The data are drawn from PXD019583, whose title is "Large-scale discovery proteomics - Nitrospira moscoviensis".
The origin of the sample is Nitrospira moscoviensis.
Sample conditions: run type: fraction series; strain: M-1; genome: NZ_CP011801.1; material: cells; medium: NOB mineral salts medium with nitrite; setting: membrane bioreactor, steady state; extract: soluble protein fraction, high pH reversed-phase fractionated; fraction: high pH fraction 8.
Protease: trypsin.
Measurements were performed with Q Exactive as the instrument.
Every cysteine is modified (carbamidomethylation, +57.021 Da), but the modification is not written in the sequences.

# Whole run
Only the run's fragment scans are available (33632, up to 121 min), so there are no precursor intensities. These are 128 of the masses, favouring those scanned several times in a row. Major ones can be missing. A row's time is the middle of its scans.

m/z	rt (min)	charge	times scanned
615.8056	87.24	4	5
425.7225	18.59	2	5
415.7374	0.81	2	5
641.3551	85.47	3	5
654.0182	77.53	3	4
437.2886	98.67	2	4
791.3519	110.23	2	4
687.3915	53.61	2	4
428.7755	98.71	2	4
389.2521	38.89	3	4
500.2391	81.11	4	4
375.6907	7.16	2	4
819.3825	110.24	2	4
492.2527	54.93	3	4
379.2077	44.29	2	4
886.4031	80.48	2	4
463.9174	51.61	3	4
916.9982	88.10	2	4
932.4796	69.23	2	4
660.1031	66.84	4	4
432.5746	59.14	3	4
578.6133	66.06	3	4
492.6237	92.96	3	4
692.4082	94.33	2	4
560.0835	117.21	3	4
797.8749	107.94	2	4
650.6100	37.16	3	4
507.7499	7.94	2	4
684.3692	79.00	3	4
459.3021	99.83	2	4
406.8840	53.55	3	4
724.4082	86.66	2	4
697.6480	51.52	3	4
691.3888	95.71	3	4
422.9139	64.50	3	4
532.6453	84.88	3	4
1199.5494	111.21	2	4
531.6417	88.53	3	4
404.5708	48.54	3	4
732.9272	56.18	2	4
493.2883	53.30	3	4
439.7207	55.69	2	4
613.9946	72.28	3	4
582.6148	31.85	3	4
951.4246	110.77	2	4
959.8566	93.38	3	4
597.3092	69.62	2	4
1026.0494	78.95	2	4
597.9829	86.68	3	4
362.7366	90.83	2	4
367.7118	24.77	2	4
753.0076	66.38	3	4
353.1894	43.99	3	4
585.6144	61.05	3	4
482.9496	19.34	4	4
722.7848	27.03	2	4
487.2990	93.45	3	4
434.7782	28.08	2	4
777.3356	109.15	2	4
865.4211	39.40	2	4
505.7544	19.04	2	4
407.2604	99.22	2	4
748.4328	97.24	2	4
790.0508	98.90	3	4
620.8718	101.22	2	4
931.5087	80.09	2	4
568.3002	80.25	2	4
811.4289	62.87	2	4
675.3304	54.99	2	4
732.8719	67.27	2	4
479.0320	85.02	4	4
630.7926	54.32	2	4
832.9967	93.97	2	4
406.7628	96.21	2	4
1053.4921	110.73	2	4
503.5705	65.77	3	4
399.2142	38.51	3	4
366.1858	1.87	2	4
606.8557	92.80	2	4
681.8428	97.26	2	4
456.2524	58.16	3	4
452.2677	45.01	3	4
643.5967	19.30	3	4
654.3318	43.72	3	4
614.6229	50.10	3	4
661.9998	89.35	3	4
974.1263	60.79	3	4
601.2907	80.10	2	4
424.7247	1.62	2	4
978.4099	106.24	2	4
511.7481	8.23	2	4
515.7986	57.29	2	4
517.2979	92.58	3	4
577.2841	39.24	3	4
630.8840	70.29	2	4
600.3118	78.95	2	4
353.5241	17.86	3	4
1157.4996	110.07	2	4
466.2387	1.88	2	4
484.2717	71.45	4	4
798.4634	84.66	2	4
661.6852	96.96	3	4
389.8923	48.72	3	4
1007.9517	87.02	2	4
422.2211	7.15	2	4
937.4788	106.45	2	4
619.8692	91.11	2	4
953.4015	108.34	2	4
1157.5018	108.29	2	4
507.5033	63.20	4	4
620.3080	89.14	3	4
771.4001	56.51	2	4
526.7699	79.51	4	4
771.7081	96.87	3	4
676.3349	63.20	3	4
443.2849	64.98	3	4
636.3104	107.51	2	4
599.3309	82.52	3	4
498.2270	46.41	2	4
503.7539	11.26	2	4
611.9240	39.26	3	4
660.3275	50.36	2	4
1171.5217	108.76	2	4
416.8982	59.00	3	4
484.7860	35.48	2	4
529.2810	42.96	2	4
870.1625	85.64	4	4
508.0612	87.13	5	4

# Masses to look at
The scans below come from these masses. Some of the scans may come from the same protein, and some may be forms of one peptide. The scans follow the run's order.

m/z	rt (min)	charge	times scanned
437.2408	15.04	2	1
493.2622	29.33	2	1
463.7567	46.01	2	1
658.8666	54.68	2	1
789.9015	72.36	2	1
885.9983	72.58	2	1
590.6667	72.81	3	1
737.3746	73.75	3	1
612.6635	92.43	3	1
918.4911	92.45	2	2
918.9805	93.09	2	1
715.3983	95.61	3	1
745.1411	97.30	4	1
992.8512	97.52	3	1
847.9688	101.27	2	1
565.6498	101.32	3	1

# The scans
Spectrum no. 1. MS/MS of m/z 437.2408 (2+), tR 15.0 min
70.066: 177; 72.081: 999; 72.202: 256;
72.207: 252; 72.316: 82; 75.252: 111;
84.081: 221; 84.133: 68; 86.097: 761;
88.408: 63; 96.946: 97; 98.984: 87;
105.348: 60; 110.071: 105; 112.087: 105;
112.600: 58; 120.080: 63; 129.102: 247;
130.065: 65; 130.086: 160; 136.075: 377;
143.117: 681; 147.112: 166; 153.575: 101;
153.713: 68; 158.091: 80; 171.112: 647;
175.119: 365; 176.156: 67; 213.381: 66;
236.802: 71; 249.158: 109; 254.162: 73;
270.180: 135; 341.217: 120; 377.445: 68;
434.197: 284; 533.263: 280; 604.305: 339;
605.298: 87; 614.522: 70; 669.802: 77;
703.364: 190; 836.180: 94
Peak annotations:
| m/z | ion |
|---|---|
| 175.119 | y1 +R |
| 434.197 | y4 +GSD |
| 533.263 | y5 +V |
| 604.305 | y6 +A |
| 703.364 | y7 +V |
| 171.112 | b2 +AV |
| 270.180 | b3 +V |
| 341.217 | b4 +A |
| 158.091 | y1-NH3 |
| 143.117 | a2 |
| 72.081 | immonium V |
| 112.087 | immonium R-NH3 |
Candidate sequences:
1. AVVAVGSDR - confident
From: Tetraacyldisaccharide 4'-kinase (lpxK, A0A0K2GG44)

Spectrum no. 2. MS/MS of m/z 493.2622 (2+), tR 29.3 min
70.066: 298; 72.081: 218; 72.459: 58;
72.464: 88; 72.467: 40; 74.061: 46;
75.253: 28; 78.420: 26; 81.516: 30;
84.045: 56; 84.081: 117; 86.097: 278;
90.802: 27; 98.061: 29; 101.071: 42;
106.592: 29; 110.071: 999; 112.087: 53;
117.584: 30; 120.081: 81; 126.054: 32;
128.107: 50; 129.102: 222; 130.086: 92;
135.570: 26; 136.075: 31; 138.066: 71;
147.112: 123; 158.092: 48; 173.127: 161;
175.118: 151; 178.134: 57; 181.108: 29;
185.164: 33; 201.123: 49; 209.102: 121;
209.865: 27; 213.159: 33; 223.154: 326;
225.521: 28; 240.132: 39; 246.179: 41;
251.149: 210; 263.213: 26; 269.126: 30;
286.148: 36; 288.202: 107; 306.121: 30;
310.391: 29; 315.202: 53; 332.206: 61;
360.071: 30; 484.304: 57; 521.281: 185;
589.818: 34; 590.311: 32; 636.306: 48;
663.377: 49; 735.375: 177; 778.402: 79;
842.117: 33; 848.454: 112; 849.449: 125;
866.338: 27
Peak annotations:
| m/z | ion |
|---|---|
| 175.118 | y1 +R |
| 521.281 | y4 +AFQ |
| 636.306 | y5 +D |
| 735.375 | y6 +V |
| 848.454 | y7 +L |
| 251.149 | b2 +HL |
| 158.092 | y1-NH3 |
| 286.148 | y2-NH3 |
| 332.206 | b3-H2O |
| 223.154 | a2 |
| 185.164 | int(LV-CO) |
| 213.159 | int(LV) |
| 72.081 | immonium V |
| 84.045 | immonium Q-NH3 |
| 86.097 | immonium L/I |
| 101.071 | immonium Q |
| 110.071 | immonium H |
| 112.087 | immonium R-NH3 |
| 120.081 | immonium F |
Candidate sequences:
1. HLVDAFQR - confident
From: Metallo-beta-lactamase superfamily hydrolase (NITMOv2_0029, A0A0K2G6B3)

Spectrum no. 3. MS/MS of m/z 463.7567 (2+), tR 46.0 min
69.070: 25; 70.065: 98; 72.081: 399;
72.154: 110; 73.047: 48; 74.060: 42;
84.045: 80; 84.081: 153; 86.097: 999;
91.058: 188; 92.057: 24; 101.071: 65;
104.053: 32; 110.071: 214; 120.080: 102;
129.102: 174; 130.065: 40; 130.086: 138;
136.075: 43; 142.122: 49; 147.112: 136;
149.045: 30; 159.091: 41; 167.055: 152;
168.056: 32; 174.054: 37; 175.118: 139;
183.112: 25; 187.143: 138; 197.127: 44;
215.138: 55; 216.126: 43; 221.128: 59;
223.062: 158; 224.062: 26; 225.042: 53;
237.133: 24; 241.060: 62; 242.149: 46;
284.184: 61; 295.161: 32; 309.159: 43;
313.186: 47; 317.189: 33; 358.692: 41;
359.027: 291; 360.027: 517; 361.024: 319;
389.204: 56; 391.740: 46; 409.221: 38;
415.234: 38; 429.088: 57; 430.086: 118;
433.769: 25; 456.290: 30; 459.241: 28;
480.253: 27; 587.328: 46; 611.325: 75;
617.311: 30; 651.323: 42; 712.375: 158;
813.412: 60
Peak annotations:
| m/z | ion |
|---|---|
| 175.118 | y1 +R |
| 317.189 | y3 +AA |
| 611.325 | y5 +FF |
| 712.375 | y6 +T |
| 813.412 | y7 +T |
| 215.138 | b2 +IT |
| 197.127 | b2-H2O |
| 187.143 | a2 |
| 74.060 | immonium T |
| 86.097 | immonium L/I |
| 120.080 | immonium F |
Candidate sequences:
1. ITTFFAAR - confident
From: Agmatinase 1 (speB, A0A0K2GIH9)

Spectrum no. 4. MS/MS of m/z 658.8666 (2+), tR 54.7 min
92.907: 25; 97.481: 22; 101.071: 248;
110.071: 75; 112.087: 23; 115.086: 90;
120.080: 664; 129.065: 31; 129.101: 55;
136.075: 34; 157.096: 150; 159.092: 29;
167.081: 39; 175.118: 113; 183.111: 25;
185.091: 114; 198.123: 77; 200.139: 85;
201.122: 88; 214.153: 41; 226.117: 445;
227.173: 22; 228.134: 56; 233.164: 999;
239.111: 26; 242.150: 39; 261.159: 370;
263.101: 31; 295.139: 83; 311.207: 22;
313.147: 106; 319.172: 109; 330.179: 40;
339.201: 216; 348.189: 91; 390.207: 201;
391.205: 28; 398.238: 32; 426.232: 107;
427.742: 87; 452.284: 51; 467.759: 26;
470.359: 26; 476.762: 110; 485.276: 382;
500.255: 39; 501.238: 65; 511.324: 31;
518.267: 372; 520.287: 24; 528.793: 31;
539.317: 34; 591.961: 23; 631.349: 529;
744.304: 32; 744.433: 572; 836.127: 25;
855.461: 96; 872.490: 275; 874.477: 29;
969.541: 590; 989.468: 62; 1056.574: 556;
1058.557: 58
Peak annotations:
| m/z | ion |
|---|---|
| 175.118 | y1 +R |
| 319.172 | y3 +GS |
| 390.207 | y4 +A |
| 518.267 | y5 +Q |
| 631.349 | y6 +I |
| 744.433 | y7 +L |
| 872.490 | y8 +Q |
| 969.541 | y9 +P |
| 485.276 | y9^2+ |
| 1056.574 | y10 +S |
| 528.793 | y10^2+ |
| 261.159 | b2 +FI |
| 348.189 | b3 +S |
| 500.255 | y5-H2O |
| 501.238 | y5-NH3 |
| 855.461 | y8-NH3 |
| 427.742 | y8-H2O^2+ |
| 476.762 | y9-NH3^2+ |
| 330.179 | b3-H2O |
| 233.164 | a2 |
| 129.065 | int(AG) |
| 157.096 | int(SP-CO) |
| 167.081 | int(SP-H2O) |
| 183.111 | int(IS-H2O) |
| 185.091 | int(SP) |
| 198.123 | int(PQ-CO) |
| 201.122 | int(IS) |
| 214.153 | int(QL-CO) |
| 226.117 | int(PQ) |
| 227.173 | int(LI) |
| 242.150 | int(QL) |
| 295.139 | int(SPQ-H2O) |
| 313.147 | int(SPQ) |
| 339.201 | int(PQL) |
| 426.232 | int(ISPQ) |
| 452.284 | int(PQLI) |
| 101.071 | immonium Q |
| 112.087 | immonium R-NH3 |
| 120.080 | immonium F |
Candidate sequences:
1. FISPQLIQAGSR - confident
From: Dihydrolipoyl dehydrogenase (lpd, A0A0K2GJQ9)

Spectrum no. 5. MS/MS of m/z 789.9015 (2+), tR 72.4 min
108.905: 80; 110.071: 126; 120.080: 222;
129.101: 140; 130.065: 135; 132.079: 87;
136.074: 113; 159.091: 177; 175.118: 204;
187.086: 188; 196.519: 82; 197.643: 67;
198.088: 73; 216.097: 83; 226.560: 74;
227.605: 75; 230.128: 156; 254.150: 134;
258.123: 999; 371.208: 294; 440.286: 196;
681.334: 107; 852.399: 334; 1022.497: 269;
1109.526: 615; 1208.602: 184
Peak annotations:
| m/z | ion |
|---|---|
| 175.118 | y1 +R |
| 681.334 | y6 |
| 852.399 | y8 +GN |
| 1022.497 | y10 +GI |
| 1109.526 | y11 +S |
| 1208.602 | y12 +V |
| 258.123 | b2 +AW |
| 371.208 | b3 +L |
| 230.128 | a2 |
| 120.080 | immonium F |
| 159.091 | immonium W |
Candidate sequences:
1. AWLVSGIGNSASFNR - confident
From: Tetraacyldisaccharide 4'-kinase (lpxK, A0A0K2GG44)

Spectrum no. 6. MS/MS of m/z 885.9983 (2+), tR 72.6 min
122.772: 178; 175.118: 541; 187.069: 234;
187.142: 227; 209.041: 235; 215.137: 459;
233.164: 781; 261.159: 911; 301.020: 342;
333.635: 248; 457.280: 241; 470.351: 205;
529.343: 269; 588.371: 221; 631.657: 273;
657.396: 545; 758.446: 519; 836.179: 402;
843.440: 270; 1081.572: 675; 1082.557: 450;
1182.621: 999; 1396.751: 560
Peak annotations:
| m/z | ion |
|---|---|
| 175.118 | y1 +R |
| 529.343 | y5 |
| 657.396 | y7 +GA |
| 758.446 | y8 +T |
| 1081.572 | y11 +GEH |
| 1182.621 | y12 +T |
| 1396.751 | y14 +TL |
| 261.159 | b2 +FL |
| 588.371 | b5 +LTL |
| 457.280 | b4-H2O |
| 233.164 | a2 |
| 187.069 | int(GE) |
| 187.142 | int(LT-CO) |
| 215.137 | int(LT) |
Candidate sequences:
1. FLLTLTGEHTGALGAIR isolated at M+1 - confident
From: Agmatinase 1 (speB, A0A0K2GIH9)

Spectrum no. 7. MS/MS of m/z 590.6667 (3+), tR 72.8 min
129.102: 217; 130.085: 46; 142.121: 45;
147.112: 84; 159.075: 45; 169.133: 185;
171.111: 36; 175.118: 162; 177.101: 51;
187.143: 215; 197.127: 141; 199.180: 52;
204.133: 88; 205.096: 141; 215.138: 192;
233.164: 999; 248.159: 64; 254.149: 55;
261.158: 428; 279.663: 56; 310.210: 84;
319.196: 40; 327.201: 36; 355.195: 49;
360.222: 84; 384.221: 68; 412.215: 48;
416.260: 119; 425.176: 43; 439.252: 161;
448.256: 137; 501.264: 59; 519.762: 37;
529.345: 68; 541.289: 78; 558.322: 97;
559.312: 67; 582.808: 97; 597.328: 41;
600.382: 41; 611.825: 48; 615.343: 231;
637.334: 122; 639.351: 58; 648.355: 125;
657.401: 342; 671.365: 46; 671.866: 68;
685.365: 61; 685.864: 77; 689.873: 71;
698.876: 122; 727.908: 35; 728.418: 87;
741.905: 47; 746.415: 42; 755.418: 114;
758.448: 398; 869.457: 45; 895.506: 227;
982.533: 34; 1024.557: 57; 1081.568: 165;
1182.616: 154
Peak annotations:
| m/z | ion |
|---|---|
| 175.118 | y1 +R |
| 416.260 | y4 +GAI |
| 529.345 | y5 +L |
| 600.382 | y6 +A |
| 657.401 | y7 +G |
| 758.448 | y8 +T |
| 895.506 | y9 +H |
| 448.256 | y9^2+ |
| 1024.557 | y10 +E |
| 1081.568 | y11 +G |
| 541.289 | y11^2+ |
| 1182.616 | y12 +T |
| 648.355 | y13^2+ +L |
| 698.876 | y14^2+ +T |
| 755.418 | y15^2+ +L |
| 261.158 | b2 +FL |
| 439.252 | y9-H2O^2+ |
| 582.808 | y12-H2O^2+ |
| 639.351 | y13-H2O^2+ |
| 689.873 | y14-H2O^2+ |
| 746.415 | y15-H2O^2+ |
| 233.164 | a2 |
| 159.075 | int(TG) |
| 171.111 | int(LG) |
| 187.143 | int(LT-CO) |
| 197.127 | int(LT-H2O) |
| 215.138 | int(LT) |
| 425.176 | int(TGEH) |
Candidate sequences:
1. FLLTLTGEHTGALGAIR - confident
From: Agmatinase 1 (speB, A0A0K2GIH9)
Probably mixed in: SGIKDPNRPIGSFLFLGPTGVGK [z=4] - y1 147.112, y2 204.133, y4 360.222, b5 501.264, y6 558.322, y7 615.343

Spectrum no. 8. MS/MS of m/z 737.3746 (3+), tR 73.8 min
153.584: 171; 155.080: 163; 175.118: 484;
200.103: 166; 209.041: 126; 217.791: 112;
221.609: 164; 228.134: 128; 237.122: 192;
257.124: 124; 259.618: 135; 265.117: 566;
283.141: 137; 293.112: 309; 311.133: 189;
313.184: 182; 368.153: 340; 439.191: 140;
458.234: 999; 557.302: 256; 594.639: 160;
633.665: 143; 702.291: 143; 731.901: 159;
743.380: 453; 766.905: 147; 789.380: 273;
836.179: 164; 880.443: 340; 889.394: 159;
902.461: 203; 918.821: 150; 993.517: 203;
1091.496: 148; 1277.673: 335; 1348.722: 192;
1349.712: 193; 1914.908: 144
Peak annotations:
| m/z | ion |
|---|---|
| 175.118 | y1 +R |
| 458.234 | y4 +PGE |
| 557.302 | y5 +V |
| 743.380 | y6 +W |
| 880.443 | y7 +H |
| 993.517 | y8 +L |
| 1277.673 | y11 +GVQ |
| 293.112 | b2 +YE |
| 265.117 | a2 |
| 155.080 | int(PG) |
| 200.103 | int(GAA) |
| 228.134 | int(VQ) |
| 257.124 | int(QGA) |
| 313.184 | int(AGAL) |
Candidate sequences:
1. YEQGAAGALAGVQLHWVPGER isolated at M+1 - fairly confident
From: L-allo-threonine aldolase (ltaA, A0A0K2GAZ3)

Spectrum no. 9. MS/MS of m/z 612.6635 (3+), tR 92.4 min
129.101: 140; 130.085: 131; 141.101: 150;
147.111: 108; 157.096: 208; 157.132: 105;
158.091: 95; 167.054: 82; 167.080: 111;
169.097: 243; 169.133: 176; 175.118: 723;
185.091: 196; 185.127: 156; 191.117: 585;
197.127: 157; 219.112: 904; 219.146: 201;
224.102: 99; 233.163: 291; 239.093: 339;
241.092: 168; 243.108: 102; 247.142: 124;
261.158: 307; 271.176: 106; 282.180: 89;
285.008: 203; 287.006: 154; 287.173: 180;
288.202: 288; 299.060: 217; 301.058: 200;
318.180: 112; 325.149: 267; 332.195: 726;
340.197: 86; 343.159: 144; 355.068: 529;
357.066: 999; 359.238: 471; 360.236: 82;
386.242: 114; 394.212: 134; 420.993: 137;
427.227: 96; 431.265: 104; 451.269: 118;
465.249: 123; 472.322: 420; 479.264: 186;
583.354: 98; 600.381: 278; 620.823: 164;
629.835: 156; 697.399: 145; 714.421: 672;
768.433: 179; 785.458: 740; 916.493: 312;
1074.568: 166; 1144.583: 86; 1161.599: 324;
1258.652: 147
Peak annotations:
| m/z | ion |
|---|---|
| 175.118 | y1 +R |
| 288.202 | y2 +I |
| 359.238 | y3 +A |
| 472.322 | y4 +L |
| 600.381 | y5 +Q |
| 714.421 | y6 +N |
| 785.458 | y7 +A |
| 916.493 | y8 +M |
| 1074.568 | y10 +GT |
| 1161.599 | y11 +S |
| 1258.652 | y12 +P |
| 629.835 | y12^2+ |
| 219.112 | b2 +FA |
| 332.195 | b3 +L |
| 479.264 | b4 +F |
| 158.091 | y1-NH3 |
| 271.176 | y2-NH3 |
| 583.354 | y5-NH3 |
| 697.399 | y6-NH3 |
| 768.433 | y7-NH3 |
| 1144.583 | y11-NH3 |
| 620.823 | y12-H2O^2+ |
| 191.117 | a2 |
| 451.269 | a4 |
| 157.096 | int(PS-CO) |
| 157.132 | int(AL-CO) |
| 167.080 | int(PS-H2O) |
| 169.133 | int(VP-CO) |
| 185.091 | int(PS) |
| 185.127 | int(AL) |
| 197.127 | int(VP) |
| 219.146 | int(FV-CO) |
| 233.163 | int(LF-CO) |
| 243.108 | int(NQ) |
| 247.142 | int(FV) |
| 261.158 | int(LF) |
| 343.159 | int(PSGT) |
| 427.227 | int(ANQL) |
| 431.265 | int(ALFV) |
Candidate sequences:
1. FALFVPSGTMANQLAIR - confident
From: L-allo-threonine aldolase (ltaA, A0A0K2GAZ3)

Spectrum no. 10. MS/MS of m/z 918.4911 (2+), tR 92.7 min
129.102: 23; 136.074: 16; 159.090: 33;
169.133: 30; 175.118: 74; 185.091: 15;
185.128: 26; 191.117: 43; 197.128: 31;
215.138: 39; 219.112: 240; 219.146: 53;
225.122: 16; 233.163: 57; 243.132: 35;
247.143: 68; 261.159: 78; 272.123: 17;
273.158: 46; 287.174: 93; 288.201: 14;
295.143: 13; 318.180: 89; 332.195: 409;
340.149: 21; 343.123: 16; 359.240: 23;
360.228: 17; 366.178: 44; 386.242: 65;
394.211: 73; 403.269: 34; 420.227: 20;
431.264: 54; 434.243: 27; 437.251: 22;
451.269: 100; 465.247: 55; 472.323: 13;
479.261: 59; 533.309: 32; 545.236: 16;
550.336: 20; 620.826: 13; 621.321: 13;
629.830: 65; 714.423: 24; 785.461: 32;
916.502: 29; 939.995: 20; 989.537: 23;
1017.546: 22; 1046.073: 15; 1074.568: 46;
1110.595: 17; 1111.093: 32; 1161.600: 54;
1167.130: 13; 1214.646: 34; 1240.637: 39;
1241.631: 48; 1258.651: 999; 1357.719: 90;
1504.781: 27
The same neutral mass as scan 9, in a different charge state and at about the same time. The peaks in common include scan 9's y4, y6, y7, y8, y10, y11, y12 and y12^2+.
Peak annotations:
| m/z | ion |
|---|---|
| 175.118 | y1 +R |
| 288.201 | y2 +I |
| 359.240 | y3 +A |
| 472.323 | y4 +L |
| 714.423 | y6 +NQ |
| 785.461 | y7 +A |
| 916.502 | y8 +M |
| 1017.546 | y9 +T |
| 1074.568 | y10 +G |
| 1161.600 | y11 +S |
| 1258.651 | y12 +P |
| 629.830 | y12^2+ |
| 1357.719 | y13 +V |
| 1504.781 | y14 +F |
| 219.112 | b2 +FA |
| 332.195 | b3 +L |
| 479.261 | b4 +F |
| 1240.637 | y12-H2O |
| 1241.631 | y12-NH3 |
| 620.826 | y12-H2O^2+ |
| 621.321 | y12-NH3^2+ |
| 191.117 | a2 |
| 451.269 | a4 |
| 169.133 | int(VP-CO) |
| 185.091 | int(PS) |
| 185.128 | int(AL) |
| 197.128 | int(VP) |
| 219.146 | int(FV-CO) |
| 233.163 | int(LF-CO) |
| 247.143 | int(FV) |
| 261.159 | int(LF) |
| 360.228 | int(LFV) |
| 431.264 | int(ALFV) |
| 545.236 | int(PSGTMA) |
Candidate sequences:
1. FALFVPSGTMANQLAIR - confident
From: L-allo-threonine aldolase (ltaA, A0A0K2GAZ3)

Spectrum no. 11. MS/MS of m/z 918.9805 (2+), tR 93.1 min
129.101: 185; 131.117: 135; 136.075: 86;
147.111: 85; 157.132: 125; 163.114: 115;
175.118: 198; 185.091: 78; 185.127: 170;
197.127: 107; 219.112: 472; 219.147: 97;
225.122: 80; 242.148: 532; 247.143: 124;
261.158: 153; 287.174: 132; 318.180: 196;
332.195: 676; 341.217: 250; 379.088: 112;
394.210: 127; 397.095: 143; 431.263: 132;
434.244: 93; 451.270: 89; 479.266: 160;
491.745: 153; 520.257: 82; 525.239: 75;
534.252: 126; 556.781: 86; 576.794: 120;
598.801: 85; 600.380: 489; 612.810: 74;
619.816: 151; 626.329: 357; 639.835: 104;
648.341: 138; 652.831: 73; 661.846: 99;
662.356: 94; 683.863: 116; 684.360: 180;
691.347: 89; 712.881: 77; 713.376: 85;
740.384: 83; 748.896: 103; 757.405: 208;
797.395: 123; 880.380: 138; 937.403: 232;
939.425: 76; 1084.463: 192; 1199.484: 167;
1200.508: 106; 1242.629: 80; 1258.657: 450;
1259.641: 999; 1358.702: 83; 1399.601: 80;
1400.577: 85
Compared with scan 9, this peptide measures about 0.98 Da heavier. Recurring here: that scan's b2, b3, b4, y1 and y5. Shifted by that mass: scan 9's y12 to 1259.641.
Peak annotations:
| m/z | ion |
|---|---|
| 175.118 | y1 +R |
| 600.380 | y5 |
| 1259.641 | y12 |
| 1358.702 | y13 +V |
| 219.112 | b2 +FA |
| 332.195 | b3 +L |
| 479.266 | b4 +F |
| 451.270 | a4 |
| 431.263 | int(ALFV) |
Candidate sequences:
1. FALFVPSGTMAN[Deamidated]QLAIR - leaning
From: L-allo-threonine aldolase (ltaA, A0A0K2GAZ3), if the peptide is right

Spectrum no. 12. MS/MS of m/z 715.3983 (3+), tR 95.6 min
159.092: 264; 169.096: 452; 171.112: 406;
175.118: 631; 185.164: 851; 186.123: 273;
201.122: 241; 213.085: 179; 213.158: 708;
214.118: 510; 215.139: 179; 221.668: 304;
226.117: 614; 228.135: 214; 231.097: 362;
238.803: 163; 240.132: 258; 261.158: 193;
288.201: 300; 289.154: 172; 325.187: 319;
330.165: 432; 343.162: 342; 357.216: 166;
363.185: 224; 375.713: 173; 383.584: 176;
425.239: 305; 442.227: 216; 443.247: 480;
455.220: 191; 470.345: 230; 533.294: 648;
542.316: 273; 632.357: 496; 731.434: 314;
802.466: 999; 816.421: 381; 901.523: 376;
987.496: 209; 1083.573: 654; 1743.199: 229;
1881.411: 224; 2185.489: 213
Peak annotations:
| m/z | ion |
|---|---|
| 363.185 | y3 +SEK |
| 533.294 | y5 +GL |
| 632.357 | y6 +V |
| 901.523 | y9 +VAV |
| 213.158 | b2 +LV |
| 443.247 | b4 +TE |
| 542.316 | b5 +V |
| 802.466 | b7 +IF |
| 425.239 | b4-H2O |
| 185.164 | a2 |
| 325.187 | int(PQV) |
| 330.165 | int(VTE) |
Candidate sequences:
1. LVTEVIFTDPQVAVVGLSEK - fairly confident
From: Dihydrolipoyl dehydrogenase (lpd, A0A0K2GJQ9)

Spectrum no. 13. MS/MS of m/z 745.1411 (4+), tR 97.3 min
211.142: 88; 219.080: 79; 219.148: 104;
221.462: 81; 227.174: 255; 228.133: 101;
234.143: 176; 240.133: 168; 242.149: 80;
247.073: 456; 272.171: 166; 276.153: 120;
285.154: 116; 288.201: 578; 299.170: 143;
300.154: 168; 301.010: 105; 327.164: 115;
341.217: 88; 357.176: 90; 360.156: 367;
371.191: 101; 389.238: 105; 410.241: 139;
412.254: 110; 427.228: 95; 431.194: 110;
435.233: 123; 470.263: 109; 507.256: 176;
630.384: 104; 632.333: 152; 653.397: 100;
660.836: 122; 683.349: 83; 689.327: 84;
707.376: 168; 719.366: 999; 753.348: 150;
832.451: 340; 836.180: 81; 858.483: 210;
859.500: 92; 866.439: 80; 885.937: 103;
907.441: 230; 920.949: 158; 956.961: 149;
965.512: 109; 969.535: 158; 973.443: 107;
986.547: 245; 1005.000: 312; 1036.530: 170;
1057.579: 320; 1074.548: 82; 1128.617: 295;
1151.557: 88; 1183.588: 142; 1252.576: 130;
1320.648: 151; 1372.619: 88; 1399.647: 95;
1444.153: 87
Peak annotations:
| m/z | ion |
|---|---|
| 234.143 | y2 +SK |
| 507.256 | y4 +CL |
| 707.376 | y6 +SL |
| 1036.530 | y9 +ETV |
| 1183.588 | y10 +F |
| 1320.648 | y11 +H |
| 660.836 | y11^2+ |
| 920.949 | y16^2+ |
| 1005.000 | y18^2+ +PA |
| 227.174 | b2 +LL |
| 341.217 | b3 +N |
| 412.254 | b4 +A |
| 653.397 | b7 +VAA |
Candidate sequences:
1. LLNAVAATTLPAASYAQHFETVSLCLSK isolated at M+1 - fairly confident
From: L-allo-threonine aldolase (ltaA, A0A0K2GAZ3)

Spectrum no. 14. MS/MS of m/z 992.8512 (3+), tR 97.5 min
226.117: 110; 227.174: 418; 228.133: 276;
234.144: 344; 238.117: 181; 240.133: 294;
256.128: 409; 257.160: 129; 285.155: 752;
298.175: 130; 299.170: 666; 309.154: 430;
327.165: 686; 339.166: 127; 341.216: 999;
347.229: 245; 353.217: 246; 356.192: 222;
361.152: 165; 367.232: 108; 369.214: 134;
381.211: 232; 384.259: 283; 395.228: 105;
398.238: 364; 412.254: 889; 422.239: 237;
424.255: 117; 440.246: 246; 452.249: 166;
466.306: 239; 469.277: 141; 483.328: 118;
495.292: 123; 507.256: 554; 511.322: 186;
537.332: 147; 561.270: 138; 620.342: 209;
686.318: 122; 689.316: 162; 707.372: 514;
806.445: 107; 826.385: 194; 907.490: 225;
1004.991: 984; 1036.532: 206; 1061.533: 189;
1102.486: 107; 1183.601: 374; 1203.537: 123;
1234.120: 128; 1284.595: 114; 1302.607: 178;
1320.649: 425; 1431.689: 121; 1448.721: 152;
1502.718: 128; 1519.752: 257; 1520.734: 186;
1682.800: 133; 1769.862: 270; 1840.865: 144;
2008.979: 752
Peak annotations:
| m/z | ion |
|---|---|
| 234.144 | y2 +SK |
| 347.229 | y3 +L |
| 507.256 | y4 +C |
| 620.342 | y5 +L |
| 707.372 | y6 +S |
| 806.445 | y7 +V |
| 907.490 | y8 +T |
| 1036.532 | y9 +E |
| 1183.601 | y10 +F |
| 1320.649 | y11 +H |
| 1448.721 | y12 +Q |
| 1519.752 | y13 +A |
| 1682.800 | y14 +Y |
| 1769.862 | y15 +S |
| 1840.865 | y16 +A |
| 2008.979 | y18 +PA |
| 1004.991 | y18^2+ |
| 1061.533 | y19^2+ +L |
| 227.174 | b2 +LL |
| 341.216 | b3 +N |
| 412.254 | b4 +A |
| 511.322 | b5 +V |
| 1431.689 | y12-NH3 |
| 1502.718 | y13-NH3 |
| 395.228 | b4-NH3 |
| 384.259 | a4 |
| 483.328 | a5 |
| 228.133 | int(LN) |
| 240.133 | int(PAA) |
| 285.155 | int(NAV) |
| 299.170 | int(LNA) |
| 327.165 | int(PAAS) |
| 353.217 | int(LPAA) |
| 356.192 | int(NAVA) |
| 361.152 | int(SLC) |
| 398.238 | int(LNAV) |
Candidate sequences:
1. LLNAVAATTLPAASYAQHFETVSLCLSK - confident
From: L-allo-threonine aldolase (ltaA, A0A0K2GAZ3)

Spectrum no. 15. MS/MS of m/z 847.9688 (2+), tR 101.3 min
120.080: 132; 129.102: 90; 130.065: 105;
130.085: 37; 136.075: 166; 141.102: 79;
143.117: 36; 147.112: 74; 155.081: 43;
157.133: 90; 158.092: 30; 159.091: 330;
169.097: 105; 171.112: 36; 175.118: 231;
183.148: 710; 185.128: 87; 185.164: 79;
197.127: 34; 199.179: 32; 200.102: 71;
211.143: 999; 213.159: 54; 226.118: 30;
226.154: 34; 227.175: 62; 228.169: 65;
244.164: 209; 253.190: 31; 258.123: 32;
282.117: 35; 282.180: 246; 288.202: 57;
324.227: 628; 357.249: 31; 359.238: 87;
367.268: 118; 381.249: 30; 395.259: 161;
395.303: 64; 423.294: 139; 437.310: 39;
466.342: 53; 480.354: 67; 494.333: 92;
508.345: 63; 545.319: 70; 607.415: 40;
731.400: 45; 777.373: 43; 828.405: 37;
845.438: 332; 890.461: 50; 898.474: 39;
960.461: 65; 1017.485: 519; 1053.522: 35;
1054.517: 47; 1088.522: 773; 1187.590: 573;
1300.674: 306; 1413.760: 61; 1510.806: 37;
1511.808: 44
Peak annotations:
| m/z | ion |
|---|---|
| 175.118 | y1 +R |
| 288.202 | y2 +L |
| 359.238 | y3 +A |
| 545.319 | y4 +W |
| 731.400 | y5 +W |
| 845.438 | y6 +N |
| 960.461 | y7 +D |
| 1017.485 | y8 +G |
| 1088.522 | y9 +A |
| 1187.590 | y10 +V |
| 1300.674 | y11 +L |
| 1413.760 | y12 +L |
| 1510.806 | y13 +P |
| 185.128 | b2 +LA |
| 282.180 | b3 +P |
| 508.345 | b5 +LL |
| 607.415 | b6 +V |
| 158.092 | y1-NH3 |
| 828.405 | y6-NH3 |
| 157.133 | a2 |
| 480.354 | a5 |
| 141.102 | int(AP-CO) |
| 143.117 | int(VA-CO) |
| 169.097 | int(AP) |
| 171.112 | int(VA) |
| 183.148 | int(PL-CO) |
| 185.164 | int(LV-CO) |
| 199.179 | int(LL-CO) |
| 211.143 | int(PL) |
| 213.159 | int(LV) |
| 227.175 | int(LL) |
| 258.123 | int(WA) |
| 324.227 | int(PLL) |
| 423.294 | int(PLLV) |
| 494.333 | int(PLLVA) |
| 159.091 | immonium W |
| 1511.808 | y13 13C |
Candidate sequences:
1. LAPLLVAGDNWWALR - confident
From: Tetraacyldisaccharide 4'-kinase (lpxK, A0A0K2GG44)

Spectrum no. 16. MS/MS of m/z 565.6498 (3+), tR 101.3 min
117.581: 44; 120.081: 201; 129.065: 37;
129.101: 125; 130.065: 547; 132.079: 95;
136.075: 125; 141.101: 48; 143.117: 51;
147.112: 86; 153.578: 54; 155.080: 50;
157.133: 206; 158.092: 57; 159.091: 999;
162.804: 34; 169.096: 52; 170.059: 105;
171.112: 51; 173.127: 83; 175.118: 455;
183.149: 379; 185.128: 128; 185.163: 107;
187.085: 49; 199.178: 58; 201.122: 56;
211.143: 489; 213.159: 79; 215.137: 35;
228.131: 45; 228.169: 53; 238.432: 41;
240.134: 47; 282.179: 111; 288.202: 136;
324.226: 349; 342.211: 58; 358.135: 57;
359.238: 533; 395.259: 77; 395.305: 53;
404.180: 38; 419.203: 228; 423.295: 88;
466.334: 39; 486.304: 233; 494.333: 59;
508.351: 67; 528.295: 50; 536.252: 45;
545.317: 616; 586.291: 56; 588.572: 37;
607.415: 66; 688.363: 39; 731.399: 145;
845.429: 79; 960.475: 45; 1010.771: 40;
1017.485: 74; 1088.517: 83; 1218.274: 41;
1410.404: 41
Same neutral mass as scan 15, at another charge and at about the same time. Shared peaks include scan 15's y2, y3, y4, y5, y6, y7, y8 and y9.
Peak annotations:
| m/z | ion |
|---|---|
| 175.118 | y1 +R |
| 288.202 | y2 +L |
| 359.238 | y3 +A |
| 545.317 | y4 +W |
| 731.399 | y5 +W |
| 845.429 | y6 +N |
| 960.475 | y7 +D |
| 1017.485 | y8 +G |
| 1088.517 | y9 +A |
| 185.128 | b2 +LA |
| 282.179 | b3 +P |
| 395.259 | b4 +L |
| 508.351 | b5 +L |
| 607.415 | b6 +V |
| 158.092 | y1-NH3 |
| 342.211 | y3-NH3 |
| 528.295 | y4-NH3 |
| 536.252 | y9-NH3^2+ |
| 157.133 | a2 |
| 129.065 | int(AG) |
| 141.101 | int(AP-CO) |
| 143.117 | int(VA-CO) |
| 169.096 | int(AP) |
| 171.112 | int(VA) |
| 183.149 | int(PL-CO) |
| 185.163 | int(LV-CO) |
| 211.143 | int(PL) |
| 213.159 | int(LV) |
| 228.131 | int(VAG) |
| 324.226 | int(PLL) |
| 358.135 | int(AGDN) |
| 423.295 | int(PLLV) |
| 494.333 | int(PLLVA) |
| 159.091 | immonium W |
Candidate sequences:
1. LAPLLVAGDNWWALR - confident
From: Tetraacyldisaccharide 4'-kinase (lpxK, A0A0K2GG44)

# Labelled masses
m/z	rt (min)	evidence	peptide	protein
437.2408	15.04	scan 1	AVVAVGSDR	lpxK
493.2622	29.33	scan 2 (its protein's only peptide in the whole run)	HLVDAFQR	Metallo-beta-lactamase superfamily hydrolase (A0A0K2G6B3) (rests on one peptide)
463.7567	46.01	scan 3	ITTFFAAR	speB
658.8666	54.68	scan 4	FISPQLIQAGSR	lpd
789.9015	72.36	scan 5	AWLVSGIGNSASFNR	lpxK
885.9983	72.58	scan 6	FLLTLTGEHTGALGAIR isolated at M+1	speB
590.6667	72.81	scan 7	FLLTLTGEHTGALGAIR	speB
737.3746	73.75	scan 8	YEQGAAGALAGVQLHWVPGER isolated at M+1	ltaA
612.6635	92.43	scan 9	FALFVPSGTMANQLAIR	ltaA
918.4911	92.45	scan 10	FALFVPSGTMANQLAIR	ltaA
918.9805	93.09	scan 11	FALFVPSGTMAN[Deamidated]QLAIR (uncertain)	ltaA, if the peptide is right
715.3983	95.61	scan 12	LVTEVIFTDPQVAVVGLSEK	lpd
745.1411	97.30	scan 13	LLNAVAATTLPAASYAQHFETVSLCLSK isolated at M+1	ltaA
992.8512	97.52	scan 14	LLNAVAATTLPAASYAQHFETVSLCLSK	ltaA
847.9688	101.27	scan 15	LAPLLVAGDNWWALR	lpxK
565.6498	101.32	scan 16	LAPLLVAGDNWWALR	lpxK

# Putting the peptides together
- Scans 1, 5, 15 and 16: 3 peptides of Tetraacyldisaccharide 4'-kinase (lpxK, A0A0K2GG44). These scans cover residues 122-130, 253-267 and 318-332 of its 354 residues.
- Scans 3, 6 and 7: 2 peptides of Agmatinase 1 (speB, A0A0K2GIH9). These scans cover residues 111-127 and 194-201 of its 310 residues.
- Scans 4 and 12: 2 peptides of Dihydrolipoyl dehydrogenase (lpd, A0A0K2GJQ9). These scans cover residues 110-121 and 335-354 of its 455 residues.
- Scans 8, 9, 10, 13 and 14: 3 peptides of L-allo-threonine aldolase (ltaA, A0A0K2GAZ3). These scans cover residues 51-67, 87-107 and 172-199 of its 343 residues. Scan 11 may belong here too.